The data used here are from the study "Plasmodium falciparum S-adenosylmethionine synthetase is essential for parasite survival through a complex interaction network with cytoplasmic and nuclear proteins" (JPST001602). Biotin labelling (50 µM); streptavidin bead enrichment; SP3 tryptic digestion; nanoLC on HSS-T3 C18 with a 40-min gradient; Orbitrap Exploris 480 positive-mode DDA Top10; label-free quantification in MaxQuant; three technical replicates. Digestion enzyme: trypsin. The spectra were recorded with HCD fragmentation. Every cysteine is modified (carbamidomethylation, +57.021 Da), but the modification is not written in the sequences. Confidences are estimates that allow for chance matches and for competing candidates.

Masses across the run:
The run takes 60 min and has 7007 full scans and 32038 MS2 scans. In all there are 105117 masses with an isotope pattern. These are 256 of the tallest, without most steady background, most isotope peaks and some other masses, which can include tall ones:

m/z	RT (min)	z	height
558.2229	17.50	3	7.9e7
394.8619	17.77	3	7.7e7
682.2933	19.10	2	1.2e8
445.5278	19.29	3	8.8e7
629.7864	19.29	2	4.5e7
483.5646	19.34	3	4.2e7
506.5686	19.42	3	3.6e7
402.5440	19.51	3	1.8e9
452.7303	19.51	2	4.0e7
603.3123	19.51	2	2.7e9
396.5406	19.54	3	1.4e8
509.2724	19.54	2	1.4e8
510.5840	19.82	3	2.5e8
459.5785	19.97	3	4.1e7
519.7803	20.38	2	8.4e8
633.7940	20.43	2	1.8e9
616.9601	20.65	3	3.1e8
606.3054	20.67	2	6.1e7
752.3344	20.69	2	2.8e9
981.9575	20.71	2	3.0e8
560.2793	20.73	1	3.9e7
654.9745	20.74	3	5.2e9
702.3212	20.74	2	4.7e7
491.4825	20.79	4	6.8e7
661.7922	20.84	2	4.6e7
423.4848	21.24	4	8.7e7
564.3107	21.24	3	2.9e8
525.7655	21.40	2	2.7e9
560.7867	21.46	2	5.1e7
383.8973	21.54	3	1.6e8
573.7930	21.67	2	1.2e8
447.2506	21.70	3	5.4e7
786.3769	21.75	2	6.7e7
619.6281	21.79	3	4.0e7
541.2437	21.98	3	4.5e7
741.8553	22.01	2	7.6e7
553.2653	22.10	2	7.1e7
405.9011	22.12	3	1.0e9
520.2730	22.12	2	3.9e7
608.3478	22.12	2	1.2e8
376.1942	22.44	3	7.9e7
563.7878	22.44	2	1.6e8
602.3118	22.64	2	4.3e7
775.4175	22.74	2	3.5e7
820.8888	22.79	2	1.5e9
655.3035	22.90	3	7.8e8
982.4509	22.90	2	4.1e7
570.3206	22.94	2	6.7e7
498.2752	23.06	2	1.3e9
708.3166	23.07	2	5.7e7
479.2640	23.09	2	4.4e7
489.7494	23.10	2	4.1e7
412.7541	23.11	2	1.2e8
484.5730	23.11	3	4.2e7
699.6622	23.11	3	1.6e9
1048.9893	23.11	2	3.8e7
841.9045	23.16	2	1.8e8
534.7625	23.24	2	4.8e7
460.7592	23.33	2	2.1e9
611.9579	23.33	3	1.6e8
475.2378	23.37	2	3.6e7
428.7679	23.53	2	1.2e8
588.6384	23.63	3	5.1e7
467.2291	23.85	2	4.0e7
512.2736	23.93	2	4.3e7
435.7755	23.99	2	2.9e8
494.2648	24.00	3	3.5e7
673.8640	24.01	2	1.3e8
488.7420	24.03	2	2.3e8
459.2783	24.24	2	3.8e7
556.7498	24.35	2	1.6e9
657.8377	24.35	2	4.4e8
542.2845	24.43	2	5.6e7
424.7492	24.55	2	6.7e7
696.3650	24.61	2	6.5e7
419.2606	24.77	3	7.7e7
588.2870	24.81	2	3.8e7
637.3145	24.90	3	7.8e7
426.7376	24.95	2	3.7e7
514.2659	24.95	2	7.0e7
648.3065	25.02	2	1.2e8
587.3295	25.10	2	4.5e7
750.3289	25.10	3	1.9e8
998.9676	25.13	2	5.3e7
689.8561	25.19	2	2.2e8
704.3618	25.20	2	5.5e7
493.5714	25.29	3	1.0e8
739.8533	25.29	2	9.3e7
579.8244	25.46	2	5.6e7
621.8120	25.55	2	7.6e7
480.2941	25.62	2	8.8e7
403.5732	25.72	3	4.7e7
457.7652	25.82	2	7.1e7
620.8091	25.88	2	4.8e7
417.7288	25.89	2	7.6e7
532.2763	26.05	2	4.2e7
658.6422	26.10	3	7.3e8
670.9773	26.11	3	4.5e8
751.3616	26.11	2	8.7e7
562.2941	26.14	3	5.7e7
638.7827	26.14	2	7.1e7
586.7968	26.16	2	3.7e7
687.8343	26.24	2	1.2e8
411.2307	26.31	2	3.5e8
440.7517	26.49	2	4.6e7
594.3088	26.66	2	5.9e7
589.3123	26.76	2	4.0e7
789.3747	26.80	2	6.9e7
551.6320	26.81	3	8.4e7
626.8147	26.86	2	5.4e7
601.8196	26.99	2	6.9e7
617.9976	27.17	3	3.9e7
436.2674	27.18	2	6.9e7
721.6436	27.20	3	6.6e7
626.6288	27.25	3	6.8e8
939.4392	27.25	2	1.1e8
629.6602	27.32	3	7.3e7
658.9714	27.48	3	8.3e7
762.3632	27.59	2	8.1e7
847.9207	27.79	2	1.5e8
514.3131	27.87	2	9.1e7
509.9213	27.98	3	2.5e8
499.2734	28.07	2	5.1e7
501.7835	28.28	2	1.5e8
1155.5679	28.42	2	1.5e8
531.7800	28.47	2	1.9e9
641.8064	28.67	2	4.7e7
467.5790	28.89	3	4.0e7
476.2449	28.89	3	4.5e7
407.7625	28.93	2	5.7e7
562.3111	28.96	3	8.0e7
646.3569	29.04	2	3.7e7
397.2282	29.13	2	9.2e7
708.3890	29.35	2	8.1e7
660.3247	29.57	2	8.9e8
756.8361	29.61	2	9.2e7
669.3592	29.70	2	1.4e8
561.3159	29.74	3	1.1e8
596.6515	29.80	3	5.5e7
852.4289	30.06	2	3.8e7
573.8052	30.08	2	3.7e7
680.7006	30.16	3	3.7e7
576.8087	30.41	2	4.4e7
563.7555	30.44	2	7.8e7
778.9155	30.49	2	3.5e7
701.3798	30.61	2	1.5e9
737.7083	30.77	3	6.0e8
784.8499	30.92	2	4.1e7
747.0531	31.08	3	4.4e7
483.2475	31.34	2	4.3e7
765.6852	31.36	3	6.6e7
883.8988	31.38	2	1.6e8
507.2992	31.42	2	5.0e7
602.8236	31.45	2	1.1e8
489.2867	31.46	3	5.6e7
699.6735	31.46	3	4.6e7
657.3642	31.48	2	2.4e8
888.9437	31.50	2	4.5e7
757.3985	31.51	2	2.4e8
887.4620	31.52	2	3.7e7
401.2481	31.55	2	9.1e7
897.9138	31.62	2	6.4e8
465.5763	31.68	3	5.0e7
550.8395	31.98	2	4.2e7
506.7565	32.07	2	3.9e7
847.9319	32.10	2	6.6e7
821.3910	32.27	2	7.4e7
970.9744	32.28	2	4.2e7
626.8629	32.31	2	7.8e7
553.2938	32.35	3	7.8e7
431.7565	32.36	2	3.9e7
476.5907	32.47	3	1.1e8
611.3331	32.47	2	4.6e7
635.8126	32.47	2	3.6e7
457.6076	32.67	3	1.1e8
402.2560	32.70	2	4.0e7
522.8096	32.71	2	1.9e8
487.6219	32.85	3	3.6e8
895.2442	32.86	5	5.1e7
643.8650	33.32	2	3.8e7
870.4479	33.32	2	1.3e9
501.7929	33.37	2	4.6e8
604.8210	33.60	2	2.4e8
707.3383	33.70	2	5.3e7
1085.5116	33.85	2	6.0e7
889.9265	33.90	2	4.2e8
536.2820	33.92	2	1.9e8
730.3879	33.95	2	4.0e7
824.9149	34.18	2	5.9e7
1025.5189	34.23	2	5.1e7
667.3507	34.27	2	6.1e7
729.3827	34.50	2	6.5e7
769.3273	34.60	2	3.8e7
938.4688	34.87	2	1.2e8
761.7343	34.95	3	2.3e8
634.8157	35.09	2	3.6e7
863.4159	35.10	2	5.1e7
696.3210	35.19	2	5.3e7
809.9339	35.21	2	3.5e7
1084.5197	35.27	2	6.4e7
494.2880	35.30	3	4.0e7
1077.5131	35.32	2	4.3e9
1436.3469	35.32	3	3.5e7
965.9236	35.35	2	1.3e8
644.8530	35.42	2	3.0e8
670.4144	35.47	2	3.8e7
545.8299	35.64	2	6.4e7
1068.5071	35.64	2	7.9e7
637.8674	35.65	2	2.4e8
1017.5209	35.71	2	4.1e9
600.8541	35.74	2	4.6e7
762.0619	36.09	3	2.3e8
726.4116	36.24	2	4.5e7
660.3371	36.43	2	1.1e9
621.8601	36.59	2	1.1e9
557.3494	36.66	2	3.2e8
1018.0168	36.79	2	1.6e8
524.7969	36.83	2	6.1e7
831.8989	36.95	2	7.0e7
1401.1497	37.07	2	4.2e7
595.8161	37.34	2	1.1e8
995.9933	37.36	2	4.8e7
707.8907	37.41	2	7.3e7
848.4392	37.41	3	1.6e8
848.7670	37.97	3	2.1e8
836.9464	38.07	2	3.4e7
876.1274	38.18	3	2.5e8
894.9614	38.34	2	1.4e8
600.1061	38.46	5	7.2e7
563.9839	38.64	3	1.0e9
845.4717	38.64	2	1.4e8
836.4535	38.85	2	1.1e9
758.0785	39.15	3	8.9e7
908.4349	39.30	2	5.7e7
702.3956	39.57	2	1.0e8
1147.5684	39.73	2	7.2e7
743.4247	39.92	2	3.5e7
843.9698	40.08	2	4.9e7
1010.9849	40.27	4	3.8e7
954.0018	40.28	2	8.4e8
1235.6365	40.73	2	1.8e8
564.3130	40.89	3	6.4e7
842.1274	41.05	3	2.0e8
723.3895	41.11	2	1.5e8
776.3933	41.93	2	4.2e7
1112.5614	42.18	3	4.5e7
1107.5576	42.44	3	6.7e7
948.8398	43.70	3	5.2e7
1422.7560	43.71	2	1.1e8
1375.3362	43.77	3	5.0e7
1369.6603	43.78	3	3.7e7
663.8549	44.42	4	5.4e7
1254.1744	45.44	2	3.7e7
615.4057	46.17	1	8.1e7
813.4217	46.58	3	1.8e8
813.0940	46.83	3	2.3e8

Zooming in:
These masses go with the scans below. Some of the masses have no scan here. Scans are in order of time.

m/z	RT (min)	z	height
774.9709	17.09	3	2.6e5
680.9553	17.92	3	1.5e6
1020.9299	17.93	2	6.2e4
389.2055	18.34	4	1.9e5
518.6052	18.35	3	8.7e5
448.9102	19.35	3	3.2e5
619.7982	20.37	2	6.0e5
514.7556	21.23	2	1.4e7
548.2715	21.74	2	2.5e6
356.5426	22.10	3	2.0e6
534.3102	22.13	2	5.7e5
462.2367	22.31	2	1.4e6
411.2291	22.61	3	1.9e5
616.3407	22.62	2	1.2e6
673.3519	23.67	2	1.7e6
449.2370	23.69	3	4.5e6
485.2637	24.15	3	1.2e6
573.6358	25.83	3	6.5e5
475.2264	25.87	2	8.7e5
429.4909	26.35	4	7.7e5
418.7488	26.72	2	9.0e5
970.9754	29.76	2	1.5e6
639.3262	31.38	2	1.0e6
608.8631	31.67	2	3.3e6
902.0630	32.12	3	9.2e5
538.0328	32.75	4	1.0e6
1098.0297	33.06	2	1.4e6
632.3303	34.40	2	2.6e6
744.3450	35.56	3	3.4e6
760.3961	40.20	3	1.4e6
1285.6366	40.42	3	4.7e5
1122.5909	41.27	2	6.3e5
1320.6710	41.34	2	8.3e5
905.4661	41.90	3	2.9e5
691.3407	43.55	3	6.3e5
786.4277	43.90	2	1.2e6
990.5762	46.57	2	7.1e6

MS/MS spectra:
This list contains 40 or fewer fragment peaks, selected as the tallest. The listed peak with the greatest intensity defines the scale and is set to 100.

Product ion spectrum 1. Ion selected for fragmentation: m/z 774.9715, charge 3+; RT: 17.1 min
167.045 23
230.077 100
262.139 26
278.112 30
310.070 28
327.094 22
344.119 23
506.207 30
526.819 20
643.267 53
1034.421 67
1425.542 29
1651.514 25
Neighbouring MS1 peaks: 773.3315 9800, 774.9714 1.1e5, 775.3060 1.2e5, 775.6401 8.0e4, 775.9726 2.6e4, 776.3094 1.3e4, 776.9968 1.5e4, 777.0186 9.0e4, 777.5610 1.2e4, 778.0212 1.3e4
Possible identities: {"NDNYNNYNNYNNYHDEDK": 0.90}
Matched peaks:
262.14 y(2)
506.21 y(4)
643.27 y(5)
1034.42 y(8)
230.08 b(2)
344.12 b(3)
327.09 b(3)-NH3
278.11 int. NY

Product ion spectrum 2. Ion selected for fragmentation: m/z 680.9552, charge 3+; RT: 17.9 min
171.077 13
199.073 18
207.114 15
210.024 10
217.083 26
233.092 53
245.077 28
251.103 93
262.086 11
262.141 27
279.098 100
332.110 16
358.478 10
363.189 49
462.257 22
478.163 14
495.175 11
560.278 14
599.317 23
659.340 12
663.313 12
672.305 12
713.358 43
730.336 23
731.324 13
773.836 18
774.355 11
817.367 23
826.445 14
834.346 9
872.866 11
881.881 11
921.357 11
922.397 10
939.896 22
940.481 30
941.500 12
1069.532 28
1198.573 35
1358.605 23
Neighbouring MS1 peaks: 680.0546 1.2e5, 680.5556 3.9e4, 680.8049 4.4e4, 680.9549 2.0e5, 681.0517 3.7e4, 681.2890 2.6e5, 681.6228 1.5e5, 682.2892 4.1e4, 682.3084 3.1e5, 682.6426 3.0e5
Possible identities: {"YDESSTCEENINHVTDK": 0.99}
Matched peaks:
262.14 y(2)
363.19 y(3)
462.26 y(4)
599.32 y(5)
713.36 y(6)
826.45 y(7)
940.48 y(8)
1069.53 y(9)
1198.57 y(10)
1358.61 y(11)
730.34 y(12)^2
773.84 y(13)^2
817.37 y(14)^2
881.88 y(15)^2
279.10 b(2)
495.18 b(4)
251.10 a(2)
199.07 int. ES-H2O
217.08 int. ES
245.08 int. DE
262.09 int. TC
332.11 int. DES
478.16 int. STCE

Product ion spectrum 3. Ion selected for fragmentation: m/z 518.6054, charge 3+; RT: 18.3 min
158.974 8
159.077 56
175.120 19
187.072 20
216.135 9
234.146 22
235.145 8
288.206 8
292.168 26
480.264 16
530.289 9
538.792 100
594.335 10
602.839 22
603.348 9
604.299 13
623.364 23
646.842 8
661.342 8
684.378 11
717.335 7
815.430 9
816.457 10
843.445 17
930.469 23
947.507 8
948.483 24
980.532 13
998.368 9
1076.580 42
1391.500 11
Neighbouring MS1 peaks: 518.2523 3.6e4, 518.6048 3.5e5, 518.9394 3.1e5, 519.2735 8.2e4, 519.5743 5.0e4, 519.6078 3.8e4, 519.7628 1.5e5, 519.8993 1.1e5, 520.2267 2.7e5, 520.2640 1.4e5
Possible identities: {"DAYKPYDRPTLSK": 0.99}
Matched peaks:
234.15 y(2)
816.46 y(7)
1076.58 y(9)
538.79 y(9)^2
602.84 y(10)^2
684.38 y(11)^2
480.26 y(12)^3
187.07 b(2)
604.30 b(10)^2
216.14 y(2)-H2O
594.34 y(10)-NH3^2
159.08 a(2)
292.17 int. YK

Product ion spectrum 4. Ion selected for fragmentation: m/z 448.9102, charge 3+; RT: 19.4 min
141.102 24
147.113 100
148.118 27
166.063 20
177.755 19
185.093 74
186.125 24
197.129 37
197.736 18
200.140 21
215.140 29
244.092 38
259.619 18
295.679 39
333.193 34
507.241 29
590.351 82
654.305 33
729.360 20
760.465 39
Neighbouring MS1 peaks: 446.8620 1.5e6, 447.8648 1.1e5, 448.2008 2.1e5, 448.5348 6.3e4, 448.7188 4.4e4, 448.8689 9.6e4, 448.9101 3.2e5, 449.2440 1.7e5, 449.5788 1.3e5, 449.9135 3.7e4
Possible identities: {"DQQNVGISDLKK": 0.80}
Matched peaks:
147.11 y(1)
590.35 y(5)
295.68 y(5)^2
760.47 y(7)
244.09 b(2)
148.12 y(1) 13C

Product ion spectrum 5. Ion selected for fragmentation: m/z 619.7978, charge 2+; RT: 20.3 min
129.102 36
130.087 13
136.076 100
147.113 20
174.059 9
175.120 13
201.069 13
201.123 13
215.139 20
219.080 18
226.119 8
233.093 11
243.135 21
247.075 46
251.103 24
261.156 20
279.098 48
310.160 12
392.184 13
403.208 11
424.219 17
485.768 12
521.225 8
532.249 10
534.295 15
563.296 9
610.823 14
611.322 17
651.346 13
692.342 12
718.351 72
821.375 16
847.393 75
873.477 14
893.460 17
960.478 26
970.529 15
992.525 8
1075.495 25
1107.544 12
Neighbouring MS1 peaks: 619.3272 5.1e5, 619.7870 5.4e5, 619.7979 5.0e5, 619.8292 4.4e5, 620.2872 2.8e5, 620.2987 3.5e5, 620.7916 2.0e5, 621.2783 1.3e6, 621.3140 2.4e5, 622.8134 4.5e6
Possible identities: {"MDVNQNLYNK": 0.99}
Matched peaks:
147.11 y(1)
261.16 y(2)
424.22 y(3)
651.35 y(5)
992.53 y(8)
1107.54 y(9)
247.08 b(2)
129.10 y(1)-H2O
130.09 y(1)-NH3
219.08 a(2)
136.08 imm. Y

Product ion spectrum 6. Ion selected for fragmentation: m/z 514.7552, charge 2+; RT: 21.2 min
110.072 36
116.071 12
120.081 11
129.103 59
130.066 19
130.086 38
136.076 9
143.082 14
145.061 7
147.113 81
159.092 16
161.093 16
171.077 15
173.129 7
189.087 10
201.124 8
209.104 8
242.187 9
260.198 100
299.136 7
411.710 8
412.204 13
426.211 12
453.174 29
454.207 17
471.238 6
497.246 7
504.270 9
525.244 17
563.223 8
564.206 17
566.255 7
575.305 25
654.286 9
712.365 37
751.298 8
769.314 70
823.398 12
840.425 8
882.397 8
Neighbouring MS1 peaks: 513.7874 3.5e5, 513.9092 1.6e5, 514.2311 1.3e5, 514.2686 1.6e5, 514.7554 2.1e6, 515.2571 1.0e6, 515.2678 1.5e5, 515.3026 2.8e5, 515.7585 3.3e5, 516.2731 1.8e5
Possible identities: {"STQHAEDIK": 0.99}
Matched peaks:
147.11 y(1)
260.20 y(2)
504.27 y(4)
575.31 y(5)
712.37 y(6)
840.43 y(7)
471.24 y(8)^2
189.09 b(2)
454.21 b(4)
525.24 b(5)
654.29 b(6)
769.31 b(7)
882.40 b(8)
129.10 y(1)-H2O
130.09 y(1)-NH3
242.19 y(2)-H2O
823.40 y(7)-NH3
411.71 y(7)-H2O^2
412.20 y(7)-NH3^2
171.08 b(2)-H2O
299.14 b(3)-H2O
751.30 b(7)-H2O
161.09 a(2)
426.21 a(4)
497.25 a(5)
209.10 int. HA
453.17 int. HAED
110.07 imm. H

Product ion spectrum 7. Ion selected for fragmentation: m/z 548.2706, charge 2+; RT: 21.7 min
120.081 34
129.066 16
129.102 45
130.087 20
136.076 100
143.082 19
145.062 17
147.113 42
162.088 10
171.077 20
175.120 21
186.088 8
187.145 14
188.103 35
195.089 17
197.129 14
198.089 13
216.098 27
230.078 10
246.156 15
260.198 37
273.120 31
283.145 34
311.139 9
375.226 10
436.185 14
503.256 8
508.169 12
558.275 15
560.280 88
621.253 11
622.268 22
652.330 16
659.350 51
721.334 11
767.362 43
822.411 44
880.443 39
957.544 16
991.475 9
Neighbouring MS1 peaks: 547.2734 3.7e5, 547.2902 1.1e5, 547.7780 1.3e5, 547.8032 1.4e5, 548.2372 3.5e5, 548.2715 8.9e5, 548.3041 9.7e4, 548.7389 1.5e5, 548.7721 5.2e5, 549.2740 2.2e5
Possible identities: {"NTLDNYDIK": 0.99}
Matched peaks:
147.11 y(1)
260.20 y(2)
375.23 y(3)
652.33 y(5)
767.36 y(6)
880.44 y(7)
216.10 b(2)
129.10 y(1)-H2O
130.09 y(1)-NH3
198.09 b(2)-H2O
188.10 a(2)
508.17 int. DNYD
136.08 imm. Y

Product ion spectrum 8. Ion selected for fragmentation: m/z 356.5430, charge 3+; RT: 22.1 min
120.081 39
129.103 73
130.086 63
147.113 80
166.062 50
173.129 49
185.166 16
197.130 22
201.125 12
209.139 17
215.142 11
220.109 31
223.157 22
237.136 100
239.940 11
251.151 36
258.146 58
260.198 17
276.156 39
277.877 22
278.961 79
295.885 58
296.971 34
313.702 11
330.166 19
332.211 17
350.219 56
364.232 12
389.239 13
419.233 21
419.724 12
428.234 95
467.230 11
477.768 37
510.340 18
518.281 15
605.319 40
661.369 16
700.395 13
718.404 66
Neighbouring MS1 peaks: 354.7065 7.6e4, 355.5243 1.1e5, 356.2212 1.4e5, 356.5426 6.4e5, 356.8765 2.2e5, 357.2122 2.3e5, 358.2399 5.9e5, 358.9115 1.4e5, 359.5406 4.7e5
Possible identities: {"LVHLSEIEK": 0.99}
Matched peaks:
147.11 y(1)
276.16 y(2)
389.24 y(3)
518.28 y(4)
605.32 y(5)
718.40 y(6)
428.23 y(7)^2
477.77 y(8)^2
350.22 b(3)
129.10 y(1)-H2O
130.09 y(1)-NH3
258.15 y(2)-H2O
700.40 y(6)-H2O
419.23 y(7)-H2O^2
419.72 y(7)-NH3^2
332.21 b(3)-H2O
661.37 b(6)-H2O
185.17 a(2)
173.13 int. LS-CO
201.13 int. LS
209.14 int. VH-CO
223.16 int. HL-CO
237.14 int. VH
251.15 int. HL
330.17 int. LSE
467.23 int. HLSE

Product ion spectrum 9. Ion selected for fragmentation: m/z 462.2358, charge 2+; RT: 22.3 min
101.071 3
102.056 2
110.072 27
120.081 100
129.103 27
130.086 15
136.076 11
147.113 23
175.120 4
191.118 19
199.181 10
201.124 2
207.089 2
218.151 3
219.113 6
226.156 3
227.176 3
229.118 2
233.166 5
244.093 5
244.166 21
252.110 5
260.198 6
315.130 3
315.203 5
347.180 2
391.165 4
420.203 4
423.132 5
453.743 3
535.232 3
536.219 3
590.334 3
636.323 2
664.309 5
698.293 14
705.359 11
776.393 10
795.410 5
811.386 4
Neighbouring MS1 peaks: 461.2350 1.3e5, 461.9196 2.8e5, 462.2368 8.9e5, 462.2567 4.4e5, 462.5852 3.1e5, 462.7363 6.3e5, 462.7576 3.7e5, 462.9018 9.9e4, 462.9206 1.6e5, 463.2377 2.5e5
Possible identities: {"FADQFAPK": 0.99}
Matched peaks:
147.11 y(1)
244.17 y(2)
315.20 y(3)
590.33 y(5)
705.36 y(6)
776.39 y(7)
219.11 b(2)
129.10 y(1)-H2O
130.09 y(1)-NH3
226.16 y(2)-H2O
191.12 a(2)
244.09 int. DQ
315.13 int. ADQ
391.17 int. DQF
101.07 imm. Q
120.08 imm. F

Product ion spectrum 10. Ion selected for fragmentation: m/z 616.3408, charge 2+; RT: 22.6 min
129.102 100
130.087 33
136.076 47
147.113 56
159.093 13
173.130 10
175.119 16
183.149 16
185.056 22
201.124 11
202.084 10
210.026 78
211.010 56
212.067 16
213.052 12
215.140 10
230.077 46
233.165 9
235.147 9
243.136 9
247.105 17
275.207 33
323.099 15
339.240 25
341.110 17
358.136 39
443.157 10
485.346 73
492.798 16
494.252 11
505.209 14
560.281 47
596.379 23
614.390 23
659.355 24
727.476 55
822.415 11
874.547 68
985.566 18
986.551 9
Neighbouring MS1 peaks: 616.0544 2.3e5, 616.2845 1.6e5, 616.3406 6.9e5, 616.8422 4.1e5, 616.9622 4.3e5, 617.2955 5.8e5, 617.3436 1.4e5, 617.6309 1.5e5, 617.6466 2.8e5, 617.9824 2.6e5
Possible identities: {"DNQFIEPIKK": 0.99}
Matched peaks:
147.11 y(1)
275.21 y(2)
485.35 y(4)
614.39 y(5)
727.48 y(6)
874.55 y(7)
230.08 b(2)
358.14 b(3)
505.21 b(4)
129.10 y(1)-H2O
130.09 y(1)-NH3
596.38 y(5)-H2O
985.57 y(8)-NH3
492.80 y(8)-H2O^2
212.07 b(2)-H2O
213.05 b(2)-NH3
341.11 b(3)-NH3
202.08 a(2)
215.14 int. IE-CO
243.14 int. IE
339.24 int. PIK

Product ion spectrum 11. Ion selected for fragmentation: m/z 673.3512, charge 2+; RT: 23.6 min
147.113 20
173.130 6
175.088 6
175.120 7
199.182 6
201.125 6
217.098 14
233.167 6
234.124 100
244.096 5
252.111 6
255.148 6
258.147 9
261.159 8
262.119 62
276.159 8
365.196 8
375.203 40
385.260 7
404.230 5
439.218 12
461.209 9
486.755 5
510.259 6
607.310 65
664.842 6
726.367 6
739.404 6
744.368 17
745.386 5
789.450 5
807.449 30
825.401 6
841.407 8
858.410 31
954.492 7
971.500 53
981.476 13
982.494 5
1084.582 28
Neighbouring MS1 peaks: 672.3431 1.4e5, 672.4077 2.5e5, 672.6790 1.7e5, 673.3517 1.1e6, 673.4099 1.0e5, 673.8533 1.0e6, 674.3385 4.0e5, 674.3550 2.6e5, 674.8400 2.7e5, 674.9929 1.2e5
Possible identities: {"NFILNHPAYEK": 0.99}
Matched peaks:
147.11 y(1)
276.16 y(2)
439.22 y(3)
510.26 y(4)
607.31 y(5)
744.37 y(6)
858.41 y(7)
971.50 y(8)
1084.58 y(9)
262.12 b(2)
375.20 b(3)
258.15 y(2)-H2O
726.37 y(6)-H2O
234.12 a(2)
664.84 parent-NH3^2
233.17 int. FI-CO
252.11 int. NH
261.16 int. FI
365.20 int. LNH

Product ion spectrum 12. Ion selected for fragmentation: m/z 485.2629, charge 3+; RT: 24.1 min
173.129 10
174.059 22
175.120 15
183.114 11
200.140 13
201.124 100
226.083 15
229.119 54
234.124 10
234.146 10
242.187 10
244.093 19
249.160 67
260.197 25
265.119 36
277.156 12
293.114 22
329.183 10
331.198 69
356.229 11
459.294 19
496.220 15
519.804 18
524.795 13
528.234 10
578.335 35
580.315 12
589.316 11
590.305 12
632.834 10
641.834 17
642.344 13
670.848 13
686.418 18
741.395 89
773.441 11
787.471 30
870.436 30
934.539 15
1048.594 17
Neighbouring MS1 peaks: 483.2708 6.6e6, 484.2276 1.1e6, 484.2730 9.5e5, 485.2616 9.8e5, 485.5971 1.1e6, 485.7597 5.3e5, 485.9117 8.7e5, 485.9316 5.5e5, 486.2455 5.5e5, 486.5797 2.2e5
Possible identities: {"IYENFTNLKPSK": 0.99}
Matched peaks:
234.15 y(2)
331.20 y(3)
459.29 y(4)
686.42 y(6)
787.47 y(7)
934.54 y(8)
524.80 y(9)^2
589.32 y(10)^2
670.85 y(11)^2
277.16 b(2)
580.32 y(10)-H2O^2
249.16 a(2)
329.18 int. TNL
356.23 int. NLK

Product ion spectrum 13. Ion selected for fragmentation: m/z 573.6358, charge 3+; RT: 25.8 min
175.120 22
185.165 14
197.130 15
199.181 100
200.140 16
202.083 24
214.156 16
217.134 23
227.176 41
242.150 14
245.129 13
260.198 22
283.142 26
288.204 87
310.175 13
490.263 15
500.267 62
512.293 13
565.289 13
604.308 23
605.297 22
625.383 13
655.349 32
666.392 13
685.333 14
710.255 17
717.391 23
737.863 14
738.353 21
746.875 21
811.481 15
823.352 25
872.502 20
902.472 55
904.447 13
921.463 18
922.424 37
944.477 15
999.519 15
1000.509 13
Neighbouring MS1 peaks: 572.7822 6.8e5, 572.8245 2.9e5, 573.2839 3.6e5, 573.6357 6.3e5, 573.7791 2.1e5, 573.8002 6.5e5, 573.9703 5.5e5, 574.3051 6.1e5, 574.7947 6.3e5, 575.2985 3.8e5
Possible identities: {"IIQINSEHVNNFYK": 0.90}
Matched peaks:
310.18 y(2)
685.33 y(5)
921.46 y(7)
746.88 y(12)^2
227.18 b(2)
737.86 y(12)-H2O^2
738.35 y(12)-NH3^2
199.18 a(2)

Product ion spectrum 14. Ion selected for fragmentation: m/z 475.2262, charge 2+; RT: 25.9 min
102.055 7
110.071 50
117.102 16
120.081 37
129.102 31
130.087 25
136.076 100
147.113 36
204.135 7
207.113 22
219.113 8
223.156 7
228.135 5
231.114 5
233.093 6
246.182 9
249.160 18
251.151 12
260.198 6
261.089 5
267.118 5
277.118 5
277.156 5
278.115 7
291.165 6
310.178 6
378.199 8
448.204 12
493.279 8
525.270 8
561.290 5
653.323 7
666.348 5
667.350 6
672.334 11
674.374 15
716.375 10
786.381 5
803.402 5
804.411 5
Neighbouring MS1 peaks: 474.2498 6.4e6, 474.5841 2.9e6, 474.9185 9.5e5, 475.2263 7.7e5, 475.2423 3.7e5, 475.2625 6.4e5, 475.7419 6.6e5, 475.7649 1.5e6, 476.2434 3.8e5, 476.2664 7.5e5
Possible identities: {"YNFFSSGK": 0.99}
Matched peaks:
147.11 y(1)
204.14 y(2)
291.17 y(3)
378.20 y(4)
525.27 y(5)
672.33 y(6)
786.38 y(7)
278.12 b(2)
129.10 y(1)-H2O
130.09 y(1)-NH3
261.09 b(2)-NH3
120.08 imm. F
136.08 imm. Y

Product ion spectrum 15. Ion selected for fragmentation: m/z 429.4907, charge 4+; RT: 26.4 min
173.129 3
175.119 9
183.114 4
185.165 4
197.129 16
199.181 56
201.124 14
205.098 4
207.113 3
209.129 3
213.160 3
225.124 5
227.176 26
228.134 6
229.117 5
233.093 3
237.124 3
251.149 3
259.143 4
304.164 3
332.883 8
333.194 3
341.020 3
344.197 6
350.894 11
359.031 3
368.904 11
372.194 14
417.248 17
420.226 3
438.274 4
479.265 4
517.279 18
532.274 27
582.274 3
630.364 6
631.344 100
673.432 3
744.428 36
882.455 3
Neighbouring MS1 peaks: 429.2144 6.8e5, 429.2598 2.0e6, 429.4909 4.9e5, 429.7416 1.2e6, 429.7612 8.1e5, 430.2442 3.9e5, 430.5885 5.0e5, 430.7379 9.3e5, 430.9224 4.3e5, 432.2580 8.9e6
Possible identities: {"ILHDIQLDDTIYKK": 0.90}
Matched peaks:
438.27 y(3)
882.46 y(7)
227.18 b(2)
479.27 b(4)
417.25 b(7)^2
532.27 b(9)^2
199.18 a(2)

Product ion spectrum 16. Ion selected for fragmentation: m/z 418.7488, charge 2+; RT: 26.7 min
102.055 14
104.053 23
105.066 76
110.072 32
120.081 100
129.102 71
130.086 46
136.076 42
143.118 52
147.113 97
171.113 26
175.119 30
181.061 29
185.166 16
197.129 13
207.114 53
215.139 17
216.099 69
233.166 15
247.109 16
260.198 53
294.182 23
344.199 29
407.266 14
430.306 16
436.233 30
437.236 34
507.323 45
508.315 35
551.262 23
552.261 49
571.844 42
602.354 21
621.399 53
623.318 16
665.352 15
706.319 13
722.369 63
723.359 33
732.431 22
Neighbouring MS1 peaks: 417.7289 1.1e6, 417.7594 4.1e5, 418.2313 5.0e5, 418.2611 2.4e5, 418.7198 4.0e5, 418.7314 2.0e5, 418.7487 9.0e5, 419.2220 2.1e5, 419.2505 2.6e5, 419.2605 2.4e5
Possible identities: {"SQITFLK": 0.99}
Matched peaks:
147.11 y(1)
260.20 y(2)
407.27 y(3)
508.32 y(4)
621.40 y(5)
216.10 b(2)
129.10 y(1)-H2O
130.09 y(1)-NH3
732.43 y(6)-NH3
120.08 imm. F

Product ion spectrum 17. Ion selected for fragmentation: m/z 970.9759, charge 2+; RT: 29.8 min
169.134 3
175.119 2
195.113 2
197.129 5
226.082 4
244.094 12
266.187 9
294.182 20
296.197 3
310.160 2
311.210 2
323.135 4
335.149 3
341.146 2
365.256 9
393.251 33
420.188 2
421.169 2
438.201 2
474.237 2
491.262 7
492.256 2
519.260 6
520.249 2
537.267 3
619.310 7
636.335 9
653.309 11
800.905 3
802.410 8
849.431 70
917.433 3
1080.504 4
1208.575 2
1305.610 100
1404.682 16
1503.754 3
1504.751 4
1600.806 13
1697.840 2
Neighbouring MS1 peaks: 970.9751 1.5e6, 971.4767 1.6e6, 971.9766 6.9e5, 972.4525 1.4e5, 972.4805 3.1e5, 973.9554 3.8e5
Possible identities: {"ENPPVVPQYDK[+226.0776]ICR": 0.90}
Matched peaks:
175.12 y(1)
335.15 y(2)
802.41 y(4)
917.43 y(5)
1080.50 y(6)
1208.58 y(7)
1305.61 y(8)
653.31 y(8)^2
1404.68 y(9)
1503.75 y(10)
1600.81 y(11)
800.91 y(11)^2
1697.84 y(12)
849.43 y(12)^2
244.09 b(2)
341.15 b(3)
438.20 b(4)
537.27 b(5)
636.34 b(6)
226.08 b(2)-H2O
323.14 b(3)-H2O
420.19 b(4)-H2O
421.17 b(4)-NH3
519.26 b(5)-H2O
520.25 b(5)-NH3
619.31 b(6)-NH3
169.13 int. PV-CO
195.11 int. PP
197.13 int. PV
294.18 int. PPV
296.20 int. PVV
393.25 int. PPVV
1504.75 y(10) 13C

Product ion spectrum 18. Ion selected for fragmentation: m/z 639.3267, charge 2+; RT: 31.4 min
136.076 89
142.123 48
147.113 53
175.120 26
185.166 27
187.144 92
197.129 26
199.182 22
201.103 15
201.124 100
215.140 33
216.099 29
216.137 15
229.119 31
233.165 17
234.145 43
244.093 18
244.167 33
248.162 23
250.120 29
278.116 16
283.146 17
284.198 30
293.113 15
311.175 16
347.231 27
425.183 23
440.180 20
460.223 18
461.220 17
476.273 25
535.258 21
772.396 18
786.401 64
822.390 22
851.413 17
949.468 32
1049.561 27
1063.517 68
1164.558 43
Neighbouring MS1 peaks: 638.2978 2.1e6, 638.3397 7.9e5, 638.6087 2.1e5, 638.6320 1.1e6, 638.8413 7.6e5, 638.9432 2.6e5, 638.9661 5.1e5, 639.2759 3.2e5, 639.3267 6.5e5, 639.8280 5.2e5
Possible identities: {"ITNYFYELSK": 0.99}
Matched peaks:
147.11 y(1)
234.15 y(2)
347.23 y(3)
476.27 y(4)
786.40 y(6)
949.47 y(7)
1063.52 y(8)
1164.56 y(9)
215.14 b(2)
216.14 y(2)-H2O
197.13 b(2)-H2O
311.18 b(3)-H2O
187.14 a(2)
201.12 int. LS
216.10 int. TN
250.12 int. NY-CO
278.12 int. NY
293.11 int. YE
425.18 int. NYF
440.18 int. FYE
136.08 imm. Y

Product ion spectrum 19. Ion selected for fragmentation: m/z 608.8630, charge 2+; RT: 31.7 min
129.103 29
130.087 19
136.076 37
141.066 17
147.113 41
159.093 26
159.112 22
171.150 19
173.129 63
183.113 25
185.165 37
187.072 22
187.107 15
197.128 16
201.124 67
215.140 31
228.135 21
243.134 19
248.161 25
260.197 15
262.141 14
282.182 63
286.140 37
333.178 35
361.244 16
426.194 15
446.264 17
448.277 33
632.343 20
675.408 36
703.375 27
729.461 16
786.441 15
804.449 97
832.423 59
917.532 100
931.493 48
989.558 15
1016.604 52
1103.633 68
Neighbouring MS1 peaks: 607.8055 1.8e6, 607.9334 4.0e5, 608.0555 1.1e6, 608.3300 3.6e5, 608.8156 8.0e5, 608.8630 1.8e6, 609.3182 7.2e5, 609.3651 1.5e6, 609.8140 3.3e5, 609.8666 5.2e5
Possible identities: {"ISVIENLSITK": 0.99}
Matched peaks:
147.11 y(1)
248.16 y(2)
361.24 y(3)
448.28 y(4)
675.41 y(6)
804.45 y(7)
917.53 y(8)
1016.60 y(9)
1103.63 y(10)
201.12 b(2)
129.10 y(1)-H2O
130.09 y(1)-NH3
786.44 y(7)-H2O
183.11 b(2)-H2O
282.18 b(3)-H2O
173.13 a(2)
159.11 int. SV-CO
187.11 int. SV
197.13 int. IT-H2O
215.14 int. IT
228.14 int. NL
243.13 int. IE
Probable co-eluting peptide: ADVVEAWIADK (2+, m/z 608.82): b(2) 187.07, y(2) 262.14, b(3) 286.14, y(3) 333.18, y(4) 446.26, y(5) 632.34, y(6) 703.38, y(7) 832.42, y(8) 931.49

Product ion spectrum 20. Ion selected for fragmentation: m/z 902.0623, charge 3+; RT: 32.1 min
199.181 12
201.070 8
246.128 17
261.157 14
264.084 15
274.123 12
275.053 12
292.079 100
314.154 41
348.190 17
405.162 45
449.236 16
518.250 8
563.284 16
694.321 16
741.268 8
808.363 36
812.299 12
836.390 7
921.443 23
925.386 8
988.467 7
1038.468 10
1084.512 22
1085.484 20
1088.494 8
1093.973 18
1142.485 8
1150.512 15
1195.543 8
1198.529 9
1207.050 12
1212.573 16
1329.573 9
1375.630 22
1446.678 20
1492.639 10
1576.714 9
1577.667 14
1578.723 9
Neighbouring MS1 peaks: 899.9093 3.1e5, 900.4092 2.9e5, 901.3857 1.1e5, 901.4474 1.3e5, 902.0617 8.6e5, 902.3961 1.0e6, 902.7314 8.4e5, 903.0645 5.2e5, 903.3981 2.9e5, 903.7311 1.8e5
Possible identities: {"MCLINNDEHMAYQYLNMNTSNK": 0.99}
Matched peaks:
261.16 y(2)
348.19 y(3)
449.24 y(4)
563.28 y(5)
694.32 y(6)
808.36 y(7)
921.44 y(8)
1084.51 y(9)
1212.57 y(10)
1375.63 y(11)
1446.68 y(12)
1093.97 y(18)^2
1150.51 y(19)^2
1207.05 y(20)^2
292.08 b(2)
405.16 b(3)
518.25 b(4)
1195.54 y(10)-NH3
1198.53 y(20)-NH3^2
264.08 a(2)
246.13 int. CL-CO
274.12 int. CL

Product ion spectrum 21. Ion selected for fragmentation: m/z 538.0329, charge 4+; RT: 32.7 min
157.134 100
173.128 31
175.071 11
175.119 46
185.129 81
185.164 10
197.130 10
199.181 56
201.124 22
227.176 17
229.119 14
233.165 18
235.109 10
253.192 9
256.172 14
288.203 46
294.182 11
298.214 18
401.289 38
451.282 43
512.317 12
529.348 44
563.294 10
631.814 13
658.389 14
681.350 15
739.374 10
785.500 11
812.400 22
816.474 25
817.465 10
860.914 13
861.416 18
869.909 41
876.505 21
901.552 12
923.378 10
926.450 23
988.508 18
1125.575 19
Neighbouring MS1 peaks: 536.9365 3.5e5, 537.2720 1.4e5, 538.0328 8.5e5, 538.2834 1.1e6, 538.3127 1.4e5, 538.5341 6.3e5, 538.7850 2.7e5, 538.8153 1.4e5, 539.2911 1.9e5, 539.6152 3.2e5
Possible identities: {"IAIIDFDVHHGN[+0.9840]GTEQIIR": 0.90}
Matched peaks:
175.12 y(1)
288.20 y(2)
401.29 y(3)
529.35 y(4)
658.39 y(5)
988.51 y(9)
1125.58 y(10)
563.29 y(10)^2
631.81 y(11)^2
681.35 y(12)^2
812.40 y(14)^2
869.91 y(15)^2
926.45 y(16)^2
185.13 b(2)
298.21 b(3)
512.32 y(4)-NH3
860.91 y(15)-H2O^2
157.13 a(2)
199.18 int. II-CO
201.12 int. ID-CO
227.18 int. II
229.12 int. ID
861.42 y(15)-H2O^2 13C

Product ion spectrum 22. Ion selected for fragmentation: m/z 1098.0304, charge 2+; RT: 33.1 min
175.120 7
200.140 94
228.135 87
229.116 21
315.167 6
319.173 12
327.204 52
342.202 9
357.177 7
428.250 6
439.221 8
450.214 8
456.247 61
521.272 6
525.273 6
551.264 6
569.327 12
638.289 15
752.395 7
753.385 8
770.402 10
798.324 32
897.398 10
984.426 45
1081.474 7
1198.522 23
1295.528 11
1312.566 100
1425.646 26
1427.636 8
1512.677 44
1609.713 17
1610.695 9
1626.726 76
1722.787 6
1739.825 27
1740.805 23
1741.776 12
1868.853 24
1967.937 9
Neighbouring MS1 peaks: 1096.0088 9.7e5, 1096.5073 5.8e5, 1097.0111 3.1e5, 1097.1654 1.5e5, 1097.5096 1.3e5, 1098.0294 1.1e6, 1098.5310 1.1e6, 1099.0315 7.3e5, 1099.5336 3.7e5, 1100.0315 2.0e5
Possible identities: {"NIVEINSINVDSVCSTMGSR": 0.99}
Matched peaks:
175.12 y(1)
319.17 y(3)
450.21 y(4)
551.26 y(5)
638.29 y(6)
798.32 y(7)
897.40 y(8)
984.43 y(9)
1198.52 y(11)
1312.57 y(12)
1425.65 y(13)
1512.68 y(14)
1626.73 y(15)
1739.83 y(16)
1868.85 y(17)
1967.94 y(18)
228.14 b(2)
327.20 b(3)
456.25 b(4)
569.33 b(5)
770.40 b(7)
1295.53 y(12)-NH3
1609.71 y(15)-NH3
1722.79 y(16)-NH3
439.22 b(4)-NH3
752.40 b(7)-H2O
753.39 b(7)-NH3
200.14 a(2)
428.25 a(4)
315.17 int. INS
342.20 int. IVE
357.18 int. EIN

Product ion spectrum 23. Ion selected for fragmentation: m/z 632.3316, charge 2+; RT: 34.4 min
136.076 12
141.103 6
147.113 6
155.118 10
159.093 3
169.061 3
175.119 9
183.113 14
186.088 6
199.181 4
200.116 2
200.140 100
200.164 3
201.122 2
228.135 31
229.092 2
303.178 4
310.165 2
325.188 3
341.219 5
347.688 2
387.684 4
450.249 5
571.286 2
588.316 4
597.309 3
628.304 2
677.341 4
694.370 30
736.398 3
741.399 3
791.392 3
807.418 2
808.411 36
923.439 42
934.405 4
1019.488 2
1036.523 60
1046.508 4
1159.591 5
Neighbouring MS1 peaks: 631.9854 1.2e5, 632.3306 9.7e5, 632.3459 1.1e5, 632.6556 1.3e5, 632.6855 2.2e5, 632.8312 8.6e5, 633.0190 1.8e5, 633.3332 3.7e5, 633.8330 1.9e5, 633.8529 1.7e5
Possible identities: {"NIIDNPFFQR": 0.99}
Matched peaks:
175.12 y(1)
303.18 y(2)
450.25 y(3)
694.37 y(5)
347.69 y(5)^2
808.41 y(6)
923.44 y(7)
1036.52 y(8)
228.14 b(2)
341.22 b(3)
677.34 y(5)-NH3
791.39 y(6)-NH3
1019.49 y(8)-NH3
200.14 a(2)

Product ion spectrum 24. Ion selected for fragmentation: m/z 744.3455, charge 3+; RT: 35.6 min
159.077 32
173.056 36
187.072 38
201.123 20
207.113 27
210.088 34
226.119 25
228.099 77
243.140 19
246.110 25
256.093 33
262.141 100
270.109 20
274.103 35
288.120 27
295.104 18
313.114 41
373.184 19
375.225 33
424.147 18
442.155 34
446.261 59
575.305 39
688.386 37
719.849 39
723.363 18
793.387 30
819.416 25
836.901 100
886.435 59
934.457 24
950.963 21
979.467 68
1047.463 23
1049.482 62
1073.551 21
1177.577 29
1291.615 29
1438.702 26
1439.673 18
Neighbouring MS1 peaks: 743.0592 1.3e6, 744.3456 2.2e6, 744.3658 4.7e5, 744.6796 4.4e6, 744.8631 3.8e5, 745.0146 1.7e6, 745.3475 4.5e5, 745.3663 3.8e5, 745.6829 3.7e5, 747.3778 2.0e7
Possible identities: {"DGTGEVSFFNKDDMLEAIDK": 0.99}
Matched peaks:
262.14 y(2)
375.23 y(3)
446.26 y(4)
575.31 y(5)
688.39 y(6)
934.46 y(8)
1049.48 y(9)
1177.58 y(10)
1291.62 y(11)
1438.70 y(12)
719.85 y(12)^2
793.39 y(13)^2
836.90 y(14)^2
886.44 y(15)^2
950.96 y(16)^2
979.47 y(17)^2
173.06 b(2)
274.10 b(3)
256.09 b(3)-H2O
313.11 b(4)-H2O
442.16 b(5)-H2O
246.11 a(3)
159.08 int. GT
187.07 int. GE
270.11 int. TGE-H2O
288.12 int. TGE

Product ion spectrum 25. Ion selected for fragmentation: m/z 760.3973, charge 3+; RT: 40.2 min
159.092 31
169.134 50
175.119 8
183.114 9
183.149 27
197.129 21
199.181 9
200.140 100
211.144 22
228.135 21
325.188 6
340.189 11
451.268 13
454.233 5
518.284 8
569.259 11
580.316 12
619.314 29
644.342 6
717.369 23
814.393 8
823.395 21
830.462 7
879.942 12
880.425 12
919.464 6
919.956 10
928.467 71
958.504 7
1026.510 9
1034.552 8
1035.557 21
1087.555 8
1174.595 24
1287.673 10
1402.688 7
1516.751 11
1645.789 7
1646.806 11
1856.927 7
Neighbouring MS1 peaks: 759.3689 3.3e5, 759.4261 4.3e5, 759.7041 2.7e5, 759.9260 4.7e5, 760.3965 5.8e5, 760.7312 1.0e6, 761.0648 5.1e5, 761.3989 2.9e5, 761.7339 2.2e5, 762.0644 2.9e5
Possible identities: {"NIPVPLENDLSEQIHEYLR": 0.99}
Matched peaks:
175.12 y(1)
451.27 y(3)
580.32 y(4)
717.37 y(5)
830.46 y(6)
958.50 y(7)
1087.56 y(8)
1174.60 y(9)
1287.67 y(10)
644.34 y(10)^2
1402.69 y(11)
1516.75 y(12)
1645.79 y(13)
823.40 y(13)^2
879.94 y(14)^2
928.47 y(15)^2
228.14 b(2)
325.19 b(3)
814.39 y(13)-H2O^2
919.46 y(15)-H2O^2
919.96 y(15)-NH3^2
200.14 a(2)
169.13 int. PV-CO
183.15 int. IP-CO
197.13 int. PV
211.14 int. IP
340.19 int. PLE
454.23 int. PLEN
569.26 int. PLEND
1646.81 y(13) 13C

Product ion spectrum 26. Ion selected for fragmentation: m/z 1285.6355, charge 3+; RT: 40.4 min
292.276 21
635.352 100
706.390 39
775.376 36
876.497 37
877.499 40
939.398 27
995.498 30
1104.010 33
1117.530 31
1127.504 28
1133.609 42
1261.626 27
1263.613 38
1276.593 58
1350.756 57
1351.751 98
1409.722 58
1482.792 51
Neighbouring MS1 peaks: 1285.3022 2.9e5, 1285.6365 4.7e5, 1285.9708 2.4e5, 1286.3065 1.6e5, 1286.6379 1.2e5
Possible identities: none found

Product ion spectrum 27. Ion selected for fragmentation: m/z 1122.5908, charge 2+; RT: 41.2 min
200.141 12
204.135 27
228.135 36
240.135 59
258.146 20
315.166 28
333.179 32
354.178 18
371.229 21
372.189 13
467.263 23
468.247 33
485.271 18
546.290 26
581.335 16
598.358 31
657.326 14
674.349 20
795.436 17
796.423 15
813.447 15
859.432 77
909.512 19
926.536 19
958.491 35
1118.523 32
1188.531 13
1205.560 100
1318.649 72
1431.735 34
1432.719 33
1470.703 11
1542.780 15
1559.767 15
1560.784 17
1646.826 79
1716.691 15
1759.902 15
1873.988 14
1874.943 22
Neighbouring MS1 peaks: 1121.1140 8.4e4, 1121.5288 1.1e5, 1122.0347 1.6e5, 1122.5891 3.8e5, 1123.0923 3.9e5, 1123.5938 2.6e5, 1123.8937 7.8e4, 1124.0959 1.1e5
Possible identities: {"GSIINISQIISCVGQQNVEGK": 0.99}
Matched peaks:
204.14 y(2)
333.18 y(3)
546.29 y(5)
674.35 y(6)
859.43 y(8)
958.49 y(9)
1118.52 y(10)
1205.56 y(11)
1318.65 y(12)
1431.74 y(13)
1559.77 y(14)
1646.83 y(15)
1759.90 y(16)
258.15 b(3)
371.23 b(4)
485.27 b(5)
598.36 b(6)
813.45 b(8)
926.54 b(9)
315.17 y(3)-H2O
657.33 y(6)-NH3
1188.53 y(11)-NH3
1542.78 y(14)-NH3
240.14 b(3)-H2O
467.26 b(5)-H2O
468.25 b(5)-NH3
581.34 b(6)-NH3
795.44 b(8)-H2O
796.42 b(8)-NH3
909.51 b(9)-NH3
200.14 int. IN-CO
228.14 int. IN
1560.78 y(14) 13C

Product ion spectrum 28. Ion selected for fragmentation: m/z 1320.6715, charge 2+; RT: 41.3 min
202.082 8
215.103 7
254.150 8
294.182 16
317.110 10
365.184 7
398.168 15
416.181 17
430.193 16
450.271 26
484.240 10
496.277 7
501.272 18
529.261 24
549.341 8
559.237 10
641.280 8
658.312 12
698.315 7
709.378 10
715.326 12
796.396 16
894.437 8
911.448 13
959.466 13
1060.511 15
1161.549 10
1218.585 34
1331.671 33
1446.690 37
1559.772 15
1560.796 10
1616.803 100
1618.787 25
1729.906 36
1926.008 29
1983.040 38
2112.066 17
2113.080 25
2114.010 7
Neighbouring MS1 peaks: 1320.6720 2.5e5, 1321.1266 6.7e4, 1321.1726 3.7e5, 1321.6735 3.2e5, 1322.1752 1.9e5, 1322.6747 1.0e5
Possible identities: {"VDSNIEGPVIGIDLGTTYSCVGVFK": 0.99}
Matched peaks:
294.18 y(2)
450.27 y(4)
549.34 y(5)
709.38 y(6)
796.40 y(7)
959.47 y(8)
1060.51 y(9)
1161.55 y(10)
1218.59 y(11)
1331.67 y(12)
1446.69 y(13)
1559.77 y(14)
1616.80 y(15)
1729.91 y(16)
1926.01 y(18)
1983.04 y(19)
2112.07 y(20)
215.10 b(2)
416.18 b(4)
529.26 b(5)
658.31 b(6)
715.33 b(7)
911.45 b(9)
398.17 b(4)-H2O
641.28 b(6)-NH3
202.08 int. SN
254.15 int. GPV
317.11 int. DSN
430.19 int. DSNI
2113.08 y(20) 13C

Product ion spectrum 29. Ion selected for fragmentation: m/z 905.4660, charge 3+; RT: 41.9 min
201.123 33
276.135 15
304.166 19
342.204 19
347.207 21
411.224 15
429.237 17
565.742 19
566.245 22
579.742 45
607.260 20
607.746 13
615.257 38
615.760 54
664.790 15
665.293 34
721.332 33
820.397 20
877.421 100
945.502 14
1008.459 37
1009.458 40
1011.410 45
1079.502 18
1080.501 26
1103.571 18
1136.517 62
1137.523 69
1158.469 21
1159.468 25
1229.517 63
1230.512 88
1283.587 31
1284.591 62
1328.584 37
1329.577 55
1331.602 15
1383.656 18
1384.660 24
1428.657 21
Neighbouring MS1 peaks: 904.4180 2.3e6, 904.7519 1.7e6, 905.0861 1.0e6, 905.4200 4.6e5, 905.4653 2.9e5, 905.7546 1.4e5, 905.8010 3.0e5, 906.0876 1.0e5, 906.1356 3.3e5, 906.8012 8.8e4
Possible identities: {"SILDLLINEDLNEESASSISVHSTK": 0.60}
Matched peaks:
945.50 y(9)
1103.57 y(11)
201.12 b(2)
429.24 b(4)
411.22 b(4)-H2O

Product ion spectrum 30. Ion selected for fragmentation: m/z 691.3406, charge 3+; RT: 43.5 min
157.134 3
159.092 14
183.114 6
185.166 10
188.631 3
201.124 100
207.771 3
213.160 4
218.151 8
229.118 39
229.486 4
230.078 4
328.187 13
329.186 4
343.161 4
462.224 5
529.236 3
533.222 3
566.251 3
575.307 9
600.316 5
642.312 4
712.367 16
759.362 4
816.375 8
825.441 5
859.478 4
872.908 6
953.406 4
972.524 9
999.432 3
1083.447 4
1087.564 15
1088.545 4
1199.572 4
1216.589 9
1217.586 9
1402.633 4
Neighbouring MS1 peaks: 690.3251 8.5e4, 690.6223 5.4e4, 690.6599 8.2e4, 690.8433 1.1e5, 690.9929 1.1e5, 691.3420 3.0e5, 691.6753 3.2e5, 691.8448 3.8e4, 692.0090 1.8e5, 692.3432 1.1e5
Possible identities: {"DIVLDNWEDFLHIDEAK": 0.99}
Matched peaks:
218.15 y(2)
462.22 y(4)
575.31 y(5)
712.37 y(6)
825.44 y(7)
972.52 y(8)
1087.56 y(9)
1216.59 y(10)
816.38 y(13)^2
872.91 y(14)^2
229.12 b(2)
328.19 b(3)
329.19 y(3)-H2O
1199.57 y(10)-NH3
1083.45 b(9)-NH3
201.12 a(2)
185.17 int. IV-CO
213.16 int. IV
230.08 int. DN
343.16 int. LDN
159.09 imm. W
1217.59 y(10) 13C

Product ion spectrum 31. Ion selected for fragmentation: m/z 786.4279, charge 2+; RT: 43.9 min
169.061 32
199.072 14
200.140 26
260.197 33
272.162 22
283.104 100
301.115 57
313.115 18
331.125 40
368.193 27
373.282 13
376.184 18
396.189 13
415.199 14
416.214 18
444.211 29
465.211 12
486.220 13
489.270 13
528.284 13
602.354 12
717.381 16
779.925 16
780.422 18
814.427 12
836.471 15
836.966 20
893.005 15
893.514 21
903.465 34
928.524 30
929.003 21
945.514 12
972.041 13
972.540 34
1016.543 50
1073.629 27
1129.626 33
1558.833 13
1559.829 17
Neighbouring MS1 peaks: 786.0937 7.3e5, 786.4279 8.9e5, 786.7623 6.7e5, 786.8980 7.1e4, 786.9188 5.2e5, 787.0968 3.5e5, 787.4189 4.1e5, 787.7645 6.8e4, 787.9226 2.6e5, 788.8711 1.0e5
Possible identities: unidentified

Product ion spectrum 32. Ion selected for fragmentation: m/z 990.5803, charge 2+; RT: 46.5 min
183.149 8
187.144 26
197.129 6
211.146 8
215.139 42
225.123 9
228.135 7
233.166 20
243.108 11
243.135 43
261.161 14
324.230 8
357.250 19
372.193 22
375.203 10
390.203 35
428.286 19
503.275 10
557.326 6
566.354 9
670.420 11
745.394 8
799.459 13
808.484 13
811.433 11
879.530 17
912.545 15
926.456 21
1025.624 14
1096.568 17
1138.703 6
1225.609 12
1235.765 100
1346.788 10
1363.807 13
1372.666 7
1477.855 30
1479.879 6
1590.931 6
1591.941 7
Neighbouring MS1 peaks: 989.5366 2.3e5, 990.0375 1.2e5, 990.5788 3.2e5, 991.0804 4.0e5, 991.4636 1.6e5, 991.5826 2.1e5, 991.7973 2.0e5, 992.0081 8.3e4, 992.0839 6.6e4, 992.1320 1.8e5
Possible identities: {"EIFLNQPILLELEAPIK": 0.99}
Matched peaks:
357.25 y(3)
428.29 y(4)
557.33 y(5)
670.42 y(6)
799.46 y(7)
912.55 y(8)
1025.62 y(9)
1138.70 y(10)
1235.77 y(11)
1363.81 y(12)
1477.86 y(13)
1590.93 y(14)
243.14 b(2)
390.20 b(3)
745.39 b(6)
1346.79 y(12)-NH3
225.12 b(2)-H2O
372.19 b(3)-H2O
215.14 a(2)
183.15 int. PI-CO
211.15 int. PI
228.14 int. LN
233.17 int. IF-CO
243.11 int. NQ
261.16 int. IF
324.23 int. PIL
375.20 int. FLN
566.35 int. PILLE
1591.94 y(14) 13C

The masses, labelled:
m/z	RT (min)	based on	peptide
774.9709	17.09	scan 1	NDNYNNYNNYNNYHDEDK
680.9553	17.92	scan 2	YDESSTCEENINHVTDK
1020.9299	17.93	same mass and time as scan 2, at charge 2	YDESSTCEENINHVTDK
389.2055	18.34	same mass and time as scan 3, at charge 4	DAYKPYDRPTLSK
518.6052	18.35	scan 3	DAYKPYDRPTLSK
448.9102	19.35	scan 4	DQQNVGISDLKK (uncertain)
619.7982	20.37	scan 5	MDVNQNLYNK
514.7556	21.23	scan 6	STQHAEDIK
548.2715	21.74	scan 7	NTLDNYDIK
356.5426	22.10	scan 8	LVHLSEIEK
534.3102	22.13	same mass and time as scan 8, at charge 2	LVHLSEIEK
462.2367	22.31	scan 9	FADQFAPK
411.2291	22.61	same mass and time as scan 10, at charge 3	DNQFIEPIKK
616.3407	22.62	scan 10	DNQFIEPIKK
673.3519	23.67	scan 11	NFILNHPAYEK
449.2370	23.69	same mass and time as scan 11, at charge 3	NFILNHPAYEK
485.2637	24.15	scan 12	IYENFTNLKPSK
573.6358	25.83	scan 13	IIQINSEHVNNFYK
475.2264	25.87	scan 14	YNFFSSGK
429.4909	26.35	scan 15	ILHDIQLDDTIYKK
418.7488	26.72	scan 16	SQITFLK
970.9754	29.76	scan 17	ENPPVVPQYDK[+226.0776]ICR
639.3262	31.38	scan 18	ITNYFYELSK
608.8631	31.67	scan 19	ISVIENLSITK
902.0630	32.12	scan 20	MCLINNDEHMAYQYLNMNTSNK
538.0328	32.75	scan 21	IAIIDFDVHHGN[+0.9840]GTEQIIR
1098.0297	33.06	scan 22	NIVEINSINVDSVCSTMGSR
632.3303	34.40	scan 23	NIIDNPFFQR
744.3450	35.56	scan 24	DGTGEVSFFNKDDMLEAIDK
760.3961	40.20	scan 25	NIPVPLENDLSEQIHEYLR
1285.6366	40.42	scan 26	unassigned
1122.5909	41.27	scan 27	GSIINISQIISCVGQQNVEGK
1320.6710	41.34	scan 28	VDSNIEGPVIGIDLGTTYSCVGVFK
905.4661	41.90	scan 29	SILDLLINEDLNEESASSISVHSTK (uncertain)
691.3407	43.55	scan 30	DIVLDNWEDFLHIDEAK
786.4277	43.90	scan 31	unassigned
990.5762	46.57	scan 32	EIFLNQPILLELEAPIK